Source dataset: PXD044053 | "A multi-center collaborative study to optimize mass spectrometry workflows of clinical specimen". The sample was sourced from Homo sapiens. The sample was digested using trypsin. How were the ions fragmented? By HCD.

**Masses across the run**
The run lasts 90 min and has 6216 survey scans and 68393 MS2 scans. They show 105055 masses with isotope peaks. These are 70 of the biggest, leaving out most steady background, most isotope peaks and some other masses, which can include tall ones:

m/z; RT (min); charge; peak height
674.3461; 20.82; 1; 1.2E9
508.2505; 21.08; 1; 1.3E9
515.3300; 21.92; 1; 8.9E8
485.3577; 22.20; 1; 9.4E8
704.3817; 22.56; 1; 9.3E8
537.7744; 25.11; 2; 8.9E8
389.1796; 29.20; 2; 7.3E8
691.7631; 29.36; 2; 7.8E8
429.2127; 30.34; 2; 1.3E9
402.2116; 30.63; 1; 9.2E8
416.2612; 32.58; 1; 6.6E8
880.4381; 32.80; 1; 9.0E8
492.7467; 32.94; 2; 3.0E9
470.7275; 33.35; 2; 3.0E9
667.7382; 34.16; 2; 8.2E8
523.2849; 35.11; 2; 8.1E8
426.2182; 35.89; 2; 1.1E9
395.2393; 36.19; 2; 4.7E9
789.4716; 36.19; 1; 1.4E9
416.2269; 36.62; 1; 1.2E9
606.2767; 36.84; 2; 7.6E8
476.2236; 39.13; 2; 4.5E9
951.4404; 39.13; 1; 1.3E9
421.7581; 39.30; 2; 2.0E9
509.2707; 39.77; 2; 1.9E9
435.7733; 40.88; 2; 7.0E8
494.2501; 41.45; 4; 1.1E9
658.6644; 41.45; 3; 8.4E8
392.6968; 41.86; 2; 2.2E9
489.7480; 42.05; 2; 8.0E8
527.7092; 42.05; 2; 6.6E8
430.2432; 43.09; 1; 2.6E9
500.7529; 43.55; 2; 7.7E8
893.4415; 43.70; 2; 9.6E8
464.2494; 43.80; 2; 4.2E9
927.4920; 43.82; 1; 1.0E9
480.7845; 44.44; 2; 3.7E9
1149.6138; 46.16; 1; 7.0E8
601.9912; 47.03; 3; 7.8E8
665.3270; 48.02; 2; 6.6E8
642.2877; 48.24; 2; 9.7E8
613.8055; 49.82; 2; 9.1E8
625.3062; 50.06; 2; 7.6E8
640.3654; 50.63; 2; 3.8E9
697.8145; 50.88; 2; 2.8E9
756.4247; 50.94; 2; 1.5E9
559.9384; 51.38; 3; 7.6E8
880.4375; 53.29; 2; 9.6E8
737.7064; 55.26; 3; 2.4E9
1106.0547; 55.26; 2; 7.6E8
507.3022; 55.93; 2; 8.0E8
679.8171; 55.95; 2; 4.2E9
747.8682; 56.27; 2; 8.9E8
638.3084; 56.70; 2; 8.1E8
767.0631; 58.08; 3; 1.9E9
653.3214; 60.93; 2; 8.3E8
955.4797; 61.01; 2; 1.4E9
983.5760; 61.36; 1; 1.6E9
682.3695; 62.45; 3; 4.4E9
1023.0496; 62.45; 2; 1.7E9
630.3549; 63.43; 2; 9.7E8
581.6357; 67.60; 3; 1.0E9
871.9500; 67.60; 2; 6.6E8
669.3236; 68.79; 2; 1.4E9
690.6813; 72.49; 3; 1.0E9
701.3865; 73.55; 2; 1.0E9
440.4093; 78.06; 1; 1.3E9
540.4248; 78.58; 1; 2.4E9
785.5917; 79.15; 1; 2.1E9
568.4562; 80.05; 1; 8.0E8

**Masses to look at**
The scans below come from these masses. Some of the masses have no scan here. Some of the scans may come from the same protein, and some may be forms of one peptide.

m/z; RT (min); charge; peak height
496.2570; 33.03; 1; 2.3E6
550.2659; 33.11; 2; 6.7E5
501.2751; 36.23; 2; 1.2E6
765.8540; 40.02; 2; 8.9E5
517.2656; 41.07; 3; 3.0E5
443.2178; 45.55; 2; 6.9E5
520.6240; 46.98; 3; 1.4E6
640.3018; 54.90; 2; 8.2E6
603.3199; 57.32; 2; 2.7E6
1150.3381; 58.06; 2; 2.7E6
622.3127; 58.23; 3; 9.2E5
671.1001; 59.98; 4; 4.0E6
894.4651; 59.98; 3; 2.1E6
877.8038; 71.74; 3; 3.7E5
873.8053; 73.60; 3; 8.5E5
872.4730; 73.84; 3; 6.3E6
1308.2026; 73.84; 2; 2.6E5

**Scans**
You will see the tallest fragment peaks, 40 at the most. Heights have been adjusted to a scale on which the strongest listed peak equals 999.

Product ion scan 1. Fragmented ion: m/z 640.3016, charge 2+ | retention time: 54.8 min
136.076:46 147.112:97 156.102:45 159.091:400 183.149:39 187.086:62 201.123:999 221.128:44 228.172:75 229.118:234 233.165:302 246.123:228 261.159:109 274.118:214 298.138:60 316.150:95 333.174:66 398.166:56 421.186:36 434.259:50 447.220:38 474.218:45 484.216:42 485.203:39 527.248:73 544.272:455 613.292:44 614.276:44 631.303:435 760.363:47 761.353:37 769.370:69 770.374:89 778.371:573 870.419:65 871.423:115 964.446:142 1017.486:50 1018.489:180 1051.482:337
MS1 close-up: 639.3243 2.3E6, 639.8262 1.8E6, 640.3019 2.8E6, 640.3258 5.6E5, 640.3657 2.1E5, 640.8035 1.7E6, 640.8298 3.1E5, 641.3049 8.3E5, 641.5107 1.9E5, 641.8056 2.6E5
Labelled peaks: y1 = 147.112 | imm(W) = 159.091 | a2 = 201.123 | b2 = 229.118 | internal SW-CO = 246.123 | internal SW = 274.118 | b3-H2O = 298.138 | b3 = 316.150 | y3 = 333.174 | internal PNGE = 398.166 | internal SWF = 421.186 | y4 = 447.220 | y8-NH3²⁺ = 474.218 | b4-H2O = 484.216 | y5-NH3 = 527.248 | y5 = 544.272 | y6-H2O = 613.292 | y6-NH3 = 614.276 | y6 = 631.303 | y7-H2O = 760.363 | y7 = 778.371 | y8 = 964.446 | y9 = 1051.482
Proposed sequence: DISWFSPNGEK
ID confidence: confident

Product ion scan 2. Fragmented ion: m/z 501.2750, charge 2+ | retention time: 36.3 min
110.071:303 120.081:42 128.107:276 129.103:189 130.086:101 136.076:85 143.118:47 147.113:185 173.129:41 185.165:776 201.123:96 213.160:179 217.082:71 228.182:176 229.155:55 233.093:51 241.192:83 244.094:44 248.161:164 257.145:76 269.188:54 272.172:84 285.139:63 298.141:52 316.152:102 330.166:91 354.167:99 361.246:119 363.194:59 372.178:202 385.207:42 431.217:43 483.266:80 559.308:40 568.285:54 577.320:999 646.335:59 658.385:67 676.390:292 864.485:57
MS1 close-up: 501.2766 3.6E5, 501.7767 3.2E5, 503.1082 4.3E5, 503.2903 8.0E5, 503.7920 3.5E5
Labelled peaks: imm(H) = 110.071 | imm(F) = 120.081 | y1-H2O = 129.103 | y1-NH3 = 130.086 | y1 = 147.113 | a2 = 257.145 | b2 = 285.139 | y3 = 361.246 | y7 = 864.485
Proposed sequence: HFIDQTLK
ID confidence: leaning

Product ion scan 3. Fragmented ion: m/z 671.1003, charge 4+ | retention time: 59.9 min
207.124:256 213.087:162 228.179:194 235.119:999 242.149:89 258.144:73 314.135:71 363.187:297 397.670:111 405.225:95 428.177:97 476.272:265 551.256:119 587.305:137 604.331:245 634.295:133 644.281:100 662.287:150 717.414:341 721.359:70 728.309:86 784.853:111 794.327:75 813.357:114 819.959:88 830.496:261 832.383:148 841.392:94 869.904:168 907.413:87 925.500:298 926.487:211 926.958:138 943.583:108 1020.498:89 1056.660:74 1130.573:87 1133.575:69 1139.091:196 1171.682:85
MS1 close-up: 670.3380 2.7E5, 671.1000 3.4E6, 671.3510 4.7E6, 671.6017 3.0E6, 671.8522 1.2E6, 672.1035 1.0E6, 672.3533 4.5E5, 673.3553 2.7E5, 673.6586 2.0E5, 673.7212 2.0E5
Labelled peaks: internal PH-CO = 207.124 | internal PD = 213.087 | internal PH = 235.119 | internal LQ = 242.149 | y2-H2O = 258.144 | internal PDT = 314.135 | y3 = 363.187 | b4 = 405.225 | internal PDSQ = 428.177 | y4 = 476.272 | y5-NH3 = 587.305 | y5 = 604.331 | internal PHPDSQ = 662.287 | y6 = 717.414 | b15²⁺ = 813.357 | y7 = 830.496 | b16²⁺ = 869.904 | y16²⁺ = 925.500 | y8 = 943.583 | y9 = 1056.660 | y20-NH3²⁺ = 1130.573 | y20²⁺ = 1139.091 | y10 = 1171.682
Proposed sequence: AVPHPDSQPDTIDHDLLLLQLSEK
ID confidence: fairly confident

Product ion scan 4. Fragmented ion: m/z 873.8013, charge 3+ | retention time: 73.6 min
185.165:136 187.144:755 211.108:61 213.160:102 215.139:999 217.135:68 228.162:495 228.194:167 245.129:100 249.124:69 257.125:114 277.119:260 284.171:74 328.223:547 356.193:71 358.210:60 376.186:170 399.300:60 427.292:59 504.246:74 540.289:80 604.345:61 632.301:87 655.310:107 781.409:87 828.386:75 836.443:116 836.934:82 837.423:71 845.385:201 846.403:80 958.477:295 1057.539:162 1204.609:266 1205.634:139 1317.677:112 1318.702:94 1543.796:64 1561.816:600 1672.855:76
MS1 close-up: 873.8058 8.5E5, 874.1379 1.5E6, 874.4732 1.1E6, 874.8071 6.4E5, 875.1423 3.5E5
Labelled peaks: internal LV-CO = 185.165 | a2 = 187.144 | internal LV = 213.160 | b2 = 215.139 | internal PF-CO = 217.135 | internal PF = 245.129 | internal FE-CO = 249.124 | internal QQ = 257.125 | internal FE = 277.119 | y2 = 284.171 | b3 = 328.223 | internal VQQ = 356.193 | internal PFL = 358.210 | internal VFE = 376.186 | b4 = 427.292 | internal FEVQ = 504.246 | y4 = 540.289 | internal PFLFV = 604.345 | y5 = 655.310 | y12²⁺ = 781.409 | y13-H2O²⁺ = 836.443 | y13-NH3²⁺ = 836.934 | y6 = 845.385 | y7 = 958.477 | y8 = 1057.539 | y9 = 1204.609 | y10 = 1317.677 | y12-H2O = 1543.796 | y12 = 1561.816 | y13-NH3 = 1672.855
Proposed sequence: TLLVFEVQQPFLFVLW[+3.9949]DQQHK
ID confidence: fairly confident

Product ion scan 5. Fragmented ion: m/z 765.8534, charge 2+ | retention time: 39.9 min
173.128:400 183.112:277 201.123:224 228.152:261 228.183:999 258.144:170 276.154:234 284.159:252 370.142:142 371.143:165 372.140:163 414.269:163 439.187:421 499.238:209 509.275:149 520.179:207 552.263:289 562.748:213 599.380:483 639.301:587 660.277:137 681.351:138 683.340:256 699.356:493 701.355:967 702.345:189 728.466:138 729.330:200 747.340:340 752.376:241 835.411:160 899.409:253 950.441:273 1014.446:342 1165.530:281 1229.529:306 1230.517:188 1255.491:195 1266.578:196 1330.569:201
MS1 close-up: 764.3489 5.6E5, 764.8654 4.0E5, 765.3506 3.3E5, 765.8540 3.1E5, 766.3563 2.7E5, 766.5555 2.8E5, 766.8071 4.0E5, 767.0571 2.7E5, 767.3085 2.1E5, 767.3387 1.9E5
Labelled peaks: a2 = 173.128 | b2-H2O = 183.112 | b2 = 201.123 | y2-H2O = 258.144 | y2 = 276.154 | b3-H2O = 284.159 | y3 = 439.187 | y4 = 552.263 | y9-H2O²⁺ = 562.748 | y5 = 639.301 | y6 = 752.376 | y7 = 899.409 | y8-CH4SO = 950.441 | y8 = 1014.446 | y10-CH4SO = 1165.530 | y10 = 1229.529 | y11-CH4SO = 1266.578 | y11 = 1330.569
Proposed sequence: VTTSQDM[+15.9949]LSIM[+31.9898]EK
ID confidence: fairly confident

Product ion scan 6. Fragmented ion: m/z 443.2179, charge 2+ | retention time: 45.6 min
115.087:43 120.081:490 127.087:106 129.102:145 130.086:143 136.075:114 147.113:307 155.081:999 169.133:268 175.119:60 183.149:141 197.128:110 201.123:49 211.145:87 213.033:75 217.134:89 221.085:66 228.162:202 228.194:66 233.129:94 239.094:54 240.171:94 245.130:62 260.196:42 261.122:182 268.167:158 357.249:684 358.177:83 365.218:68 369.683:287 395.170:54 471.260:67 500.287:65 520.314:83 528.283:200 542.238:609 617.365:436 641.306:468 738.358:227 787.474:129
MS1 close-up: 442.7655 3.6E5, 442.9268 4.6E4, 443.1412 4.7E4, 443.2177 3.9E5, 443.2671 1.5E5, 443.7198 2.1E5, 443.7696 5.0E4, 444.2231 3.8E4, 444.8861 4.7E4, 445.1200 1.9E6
Labelled peaks: imm(F) = 120.081 | y1 = 175.119 | a2 = 217.134 | b2 = 245.130 | y6²⁺ = 369.683 | y3 = 395.170 | y4 = 542.238 | y5 = 641.306 | y6 = 738.358
Proposed sequence: FPVFM[+31.9898]GR
ID confidence: fairly confident

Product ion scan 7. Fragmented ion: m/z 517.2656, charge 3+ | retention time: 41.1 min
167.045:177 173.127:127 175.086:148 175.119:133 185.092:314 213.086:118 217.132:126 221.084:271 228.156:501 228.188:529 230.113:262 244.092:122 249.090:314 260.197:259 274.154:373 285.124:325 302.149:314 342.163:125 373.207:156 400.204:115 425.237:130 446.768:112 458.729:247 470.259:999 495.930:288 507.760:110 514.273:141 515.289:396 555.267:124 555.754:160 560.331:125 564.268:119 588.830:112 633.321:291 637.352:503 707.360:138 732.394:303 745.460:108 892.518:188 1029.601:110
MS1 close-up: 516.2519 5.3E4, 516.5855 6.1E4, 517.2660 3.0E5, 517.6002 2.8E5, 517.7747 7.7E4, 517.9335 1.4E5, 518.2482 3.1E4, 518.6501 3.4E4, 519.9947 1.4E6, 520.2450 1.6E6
Labelled peaks: b2-CH4SO = 213.086 | a2 = 249.090 | y2 = 260.197 | y10³⁺ = 425.237 | y7²⁺ = 446.768 | precursor-CH4SO³⁺ = 495.930 | y8²⁺ = 515.289 | y5 = 560.331 | y9²⁺ = 588.830 | y10²⁺ = 637.352 | y6 = 745.460 | y7 = 892.518 | y8 = 1029.601
Proposed sequence: M[+15.9949]EPFHFK[+57.0215]NSVIK
ID confidence: fairly confident

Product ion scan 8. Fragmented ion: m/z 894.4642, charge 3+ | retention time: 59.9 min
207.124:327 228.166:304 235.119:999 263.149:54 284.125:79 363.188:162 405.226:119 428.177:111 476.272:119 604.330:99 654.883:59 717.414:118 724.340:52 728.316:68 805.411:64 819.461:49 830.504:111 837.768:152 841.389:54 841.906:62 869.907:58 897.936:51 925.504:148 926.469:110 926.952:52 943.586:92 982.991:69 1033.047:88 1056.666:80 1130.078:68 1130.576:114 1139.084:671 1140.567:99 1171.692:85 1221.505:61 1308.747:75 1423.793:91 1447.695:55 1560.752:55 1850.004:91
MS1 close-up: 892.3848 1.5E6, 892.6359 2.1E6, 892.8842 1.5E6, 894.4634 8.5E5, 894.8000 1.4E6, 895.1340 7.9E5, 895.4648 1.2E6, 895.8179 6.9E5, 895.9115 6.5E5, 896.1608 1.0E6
Same neutral mass as scan 3, in a different charge state and at about the same time. The peaks in common include that scan's y5, y6, y7, y8, y9, y10, y16²⁺ and y20²⁺.
Labelled peaks: internal PH-CO = 207.124 | internal PH = 235.119 | y3 = 363.188 | b4 = 405.226 | internal PDSQ = 428.177 | y4 = 476.272 | y5 = 604.330 | y11²⁺ = 654.883 | y6 = 717.414 | y21³⁺ = 805.411 | y14²⁺ = 819.461 | y7 = 830.504 | y22³⁺ = 837.768 | b16²⁺ = 869.907 | y16²⁺ = 925.504 | y8 = 943.586 | b18²⁺ = 982.991 | y18²⁺ = 1033.047 | y9 = 1056.666 | y20-H2O²⁺ = 1130.078 | y20-NH3²⁺ = 1130.576 | y20²⁺ = 1139.084 | y10 = 1171.692 | y11 = 1308.747 | y12 = 1423.793 | y16 = 1850.004
Proposed sequence: AVPHPDSQPDTIDHDLLLLQLSEK
ID confidence: confident

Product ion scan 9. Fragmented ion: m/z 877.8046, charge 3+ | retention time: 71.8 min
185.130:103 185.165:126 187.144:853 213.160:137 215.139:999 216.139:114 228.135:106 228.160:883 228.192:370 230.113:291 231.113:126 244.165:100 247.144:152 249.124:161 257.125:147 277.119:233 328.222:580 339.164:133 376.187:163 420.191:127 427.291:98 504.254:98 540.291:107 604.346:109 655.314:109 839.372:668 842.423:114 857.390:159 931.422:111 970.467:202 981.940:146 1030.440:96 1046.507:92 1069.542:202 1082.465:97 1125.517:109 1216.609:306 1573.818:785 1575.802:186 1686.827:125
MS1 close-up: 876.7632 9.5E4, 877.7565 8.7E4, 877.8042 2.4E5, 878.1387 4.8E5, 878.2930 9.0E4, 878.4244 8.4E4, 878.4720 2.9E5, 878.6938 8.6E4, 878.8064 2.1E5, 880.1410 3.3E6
Against scan 4, this peptide measures about 12.01 Da heavier. The peaks in common include that scan's b2, b3, b4, y4 and y5. Moved by the same mass: that scan's y6 to 857.390, y7 to 970.467, y8 to 1069.542, y9 to 1216.609, y12 to 1573.818.
Labelled peaks: internal LV-CO = 185.165 | a2 = 187.144 | internal LV = 213.160 | b2 = 215.139 | internal VQ = 228.135 | internal VF = 247.144 | internal FE-CO = 249.124 | internal QQ = 257.125 | internal FE = 277.119 | b3 = 328.222 | internal VFE = 376.187 | y6-H2O²⁺ = 420.191 | b4 = 427.291 | y4 = 540.291 | internal PFLFV = 604.346 | y5 = 655.314 | y6-H2O = 839.372 | y6 = 857.390 | y7 = 970.467 | y8 = 1069.542 | y9 = 1216.609 | y12 = 1573.818
Proposed sequence: TLLVFEVQQPFLFVLW[+15.9949]DQQHK
ID confidence: fairly confident

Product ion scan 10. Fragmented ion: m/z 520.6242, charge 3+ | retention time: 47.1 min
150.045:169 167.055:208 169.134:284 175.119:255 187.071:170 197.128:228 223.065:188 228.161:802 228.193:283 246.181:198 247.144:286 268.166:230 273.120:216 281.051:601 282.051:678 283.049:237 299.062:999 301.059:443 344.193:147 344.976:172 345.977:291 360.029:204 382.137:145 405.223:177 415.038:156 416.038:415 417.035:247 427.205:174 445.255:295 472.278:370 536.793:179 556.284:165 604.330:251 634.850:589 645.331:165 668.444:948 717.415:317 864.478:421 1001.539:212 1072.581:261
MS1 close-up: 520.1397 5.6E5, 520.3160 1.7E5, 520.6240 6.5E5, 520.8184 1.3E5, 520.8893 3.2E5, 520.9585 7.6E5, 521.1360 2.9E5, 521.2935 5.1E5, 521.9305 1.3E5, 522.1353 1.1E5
Labelled peaks: internal PVA = 268.166 | internal PVAH = 405.223 | y4-NH3 = 472.278 | y9²⁺ = 536.793 | y5 = 604.330 | y11²⁺ = 634.850 | y6 = 717.415 | y7 = 864.478 | y8 = 1001.539 | y9 = 1072.581
Proposed sequence: KYPVAHFIDQTLK
ID confidence: confident

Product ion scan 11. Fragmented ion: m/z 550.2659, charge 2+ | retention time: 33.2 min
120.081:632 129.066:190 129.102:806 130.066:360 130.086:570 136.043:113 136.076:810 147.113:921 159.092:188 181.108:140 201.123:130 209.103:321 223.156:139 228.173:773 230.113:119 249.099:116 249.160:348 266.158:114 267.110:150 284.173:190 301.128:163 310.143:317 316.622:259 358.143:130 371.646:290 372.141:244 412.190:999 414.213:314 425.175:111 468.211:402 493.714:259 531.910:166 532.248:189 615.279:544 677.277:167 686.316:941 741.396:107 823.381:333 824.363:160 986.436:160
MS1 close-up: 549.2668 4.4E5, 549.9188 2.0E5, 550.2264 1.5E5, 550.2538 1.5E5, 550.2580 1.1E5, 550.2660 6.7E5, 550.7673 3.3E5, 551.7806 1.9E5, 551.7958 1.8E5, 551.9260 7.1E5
Labelled peaks: imm(F) = 120.081 | y1-H2O = 129.102 | y1-NH3 = 130.086 | imm(Y) = 136.076 | y1 = 147.113 | internal HA-CO = 181.108 | internal HA = 209.103 | a2 = 249.160 | internal YH = 301.128 | y2 = 310.143 | y7²⁺ = 412.190 | b3 = 414.213 | y4 = 468.211 | y5 = 615.279 | y6 = 686.316 | y7 = 823.381 | y8 = 986.436
Proposed sequence: LYHAFSAM[+31.9898]K
ID confidence: fairly confident

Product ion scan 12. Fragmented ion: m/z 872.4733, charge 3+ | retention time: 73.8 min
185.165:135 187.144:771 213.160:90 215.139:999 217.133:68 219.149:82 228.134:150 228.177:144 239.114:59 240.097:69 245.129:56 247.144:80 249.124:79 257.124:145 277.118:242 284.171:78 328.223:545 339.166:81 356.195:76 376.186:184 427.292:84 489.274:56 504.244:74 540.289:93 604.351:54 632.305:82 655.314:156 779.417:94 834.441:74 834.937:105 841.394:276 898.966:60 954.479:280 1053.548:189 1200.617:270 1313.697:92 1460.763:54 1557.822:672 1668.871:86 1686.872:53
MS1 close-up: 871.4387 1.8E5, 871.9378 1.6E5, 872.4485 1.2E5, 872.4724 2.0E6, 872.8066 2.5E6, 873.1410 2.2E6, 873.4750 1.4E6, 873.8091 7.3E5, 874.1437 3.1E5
Compared with scan 4, this peptide measures about 3.98 Da lighter. Recurring here: scan 4's b2, b3, b4, y2, y4 and y5. Shifted by that mass: scan 4's y6 to 841.394, y7 to 954.479, y8 to 1053.548, y9 to 1200.617, y10 to 1313.697.
Labelled peaks: internal LV-CO = 185.165 | a2 = 187.144 | internal LV = 213.160 | b2 = 215.139 | internal PF-CO = 217.133 | internal VF-CO = 219.149 | internal VQ = 228.134 | internal PF = 245.129 | internal VF = 247.144 | internal FE-CO = 249.124 | internal QQ = 257.124 | internal FE = 277.118 | y2 = 284.171 | b3 = 328.223 | internal VQQ = 356.195 | internal VFE = 376.186 | b4 = 427.292 | internal LVFE = 489.274 | internal FEVQ = 504.244 | y4 = 540.289 | internal PFLFV = 604.351 | y5 = 655.314 | y12²⁺ = 779.417 | y13-H2O²⁺ = 834.441 | y13-NH3²⁺ = 834.937 | y6 = 841.394 | y14-NH3²⁺ = 898.966 | y7 = 954.479 | y8 = 1053.548 | y9 = 1200.617 | y10 = 1313.697 | y11 = 1460.763 | y12 = 1557.822
Proposed sequence: TLLVFEVQQPFLFVLWDQQHK
ID confidence: confident

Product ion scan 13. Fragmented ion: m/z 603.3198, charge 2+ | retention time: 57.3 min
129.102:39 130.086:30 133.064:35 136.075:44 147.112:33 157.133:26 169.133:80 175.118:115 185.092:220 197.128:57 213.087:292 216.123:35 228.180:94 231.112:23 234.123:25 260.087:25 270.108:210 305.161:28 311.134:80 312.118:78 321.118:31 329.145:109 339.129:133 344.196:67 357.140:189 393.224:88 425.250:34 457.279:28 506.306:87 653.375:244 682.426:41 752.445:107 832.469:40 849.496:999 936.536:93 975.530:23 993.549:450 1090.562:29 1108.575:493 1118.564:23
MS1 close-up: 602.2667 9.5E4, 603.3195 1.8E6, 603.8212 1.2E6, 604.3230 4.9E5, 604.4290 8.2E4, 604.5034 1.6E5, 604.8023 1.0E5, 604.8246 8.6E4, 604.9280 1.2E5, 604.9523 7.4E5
Labelled peaks: internal PV-CO = 169.133 | y1 = 175.118 | a2 = 185.092 | internal PV = 197.128 | b2 = 213.087 | internal DGS = 260.087 | b3 = 270.108 | y2-NH3 = 305.161 | a4 = 329.145 | b4-H2O = 339.129 | internal PVF = 344.196 | b4 = 357.140 | y3 = 393.224 | y7²⁺ = 425.250 | internal PVFI = 457.279 | y4 = 506.306 | y5 = 653.375 | y6 = 752.445 | y7-NH3 = 832.469 | y7 = 849.496 | y8 = 936.536 | y9-H2O = 975.530 | y9 = 993.549 | y10-H2O = 1090.562 | y10 = 1108.575
Proposed sequence: PDGSPVFIAFR
ID confidence: confident

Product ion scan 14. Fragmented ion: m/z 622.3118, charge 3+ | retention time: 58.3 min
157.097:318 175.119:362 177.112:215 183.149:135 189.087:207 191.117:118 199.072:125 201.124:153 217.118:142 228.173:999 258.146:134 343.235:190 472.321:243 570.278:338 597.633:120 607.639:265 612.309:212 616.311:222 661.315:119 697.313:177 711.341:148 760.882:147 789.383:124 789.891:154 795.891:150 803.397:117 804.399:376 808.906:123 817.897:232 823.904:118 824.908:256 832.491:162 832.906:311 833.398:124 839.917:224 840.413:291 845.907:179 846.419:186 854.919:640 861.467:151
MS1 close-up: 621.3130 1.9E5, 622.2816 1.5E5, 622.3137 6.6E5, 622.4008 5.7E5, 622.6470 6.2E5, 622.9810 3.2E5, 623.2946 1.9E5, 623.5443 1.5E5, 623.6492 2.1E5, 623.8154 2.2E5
Labelled peaks: b2 = 157.097 | y1 = 175.119 | internal TS = 189.087 | internal VT = 201.124 | b3 = 258.146 | y4 = 472.321 | b12-NH3²⁺ = 612.309 | precursor-H2O³⁺ = 616.311 | b13²⁺ = 697.313 | y12²⁺ = 711.341 | y13²⁺ = 760.882 | b15²⁺ = 789.383 | b15²⁺ M+1 = 789.891 | y14-NH3²⁺ = 795.891 | y14²⁺ = 804.399 | b16²⁺ = 845.907 | y15-NH3²⁺ = 846.419 | y15²⁺ = 854.919
Proposed sequence: GVTSVSQIFHSPDLAIR with a calcium ion in place of two protons (+37.947 Da); the site is not settled
ID confidence: tentative

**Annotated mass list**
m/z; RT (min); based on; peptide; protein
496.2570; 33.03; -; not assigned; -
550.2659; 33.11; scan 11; LYHAFSAM[+31.9898]K; SERPING1
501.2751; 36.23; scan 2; HFIDQTLK (uncertain); SERPING1, if the peptide is right
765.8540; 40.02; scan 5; VTTSQDM[+15.9949]LSIM[+31.9898]EK; SERPING1
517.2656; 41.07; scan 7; M[+15.9949]EPFHFK[+57.0215]NSVIK; SERPING1
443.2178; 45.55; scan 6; FPVFM[+31.9898]GR; SERPING1
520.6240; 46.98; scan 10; KYPVAHFIDQTLK; SERPING1
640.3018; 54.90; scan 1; DISWFSPNGEK; NCAM1
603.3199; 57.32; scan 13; PDGSPVFIAFR; ALCAM
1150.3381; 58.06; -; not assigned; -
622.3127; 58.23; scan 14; GVTSVSQIFHSPDLAIR + a calcium ion in place of two protons (+37.947 Da) (site open) (only a guess); SERPING1, if the peptide is right
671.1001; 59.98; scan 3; AVPHPDSQPDTIDHDLLLLQLSEK; CFD
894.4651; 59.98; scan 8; AVPHPDSQPDTIDHDLLLLQLSEK; CFD
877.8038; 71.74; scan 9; TLLVFEVQQPFLFVLW[+15.9949]DQQHK; SERPING1
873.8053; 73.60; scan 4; TLLVFEVQQPFLFVLW[+3.9949]DQQHK; SERPING1
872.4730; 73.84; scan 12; TLLVFEVQQPFLFVLWDQQHK; SERPING1
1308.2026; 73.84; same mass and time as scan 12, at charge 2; TLLVFEVQQPFLFVLWDQQHK; SERPING1

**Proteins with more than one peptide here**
- Scans 4, 5, 6, 7, 9, 10, 11 and 12: 6 peptides of Plasma protease C1 inhibitor (SERPING1, P05155). These scans cover residues 153-161, 310-321, 329-341, 403-415 and 467-494 of its 500 residues. Scans 2 and 14 may belong here too.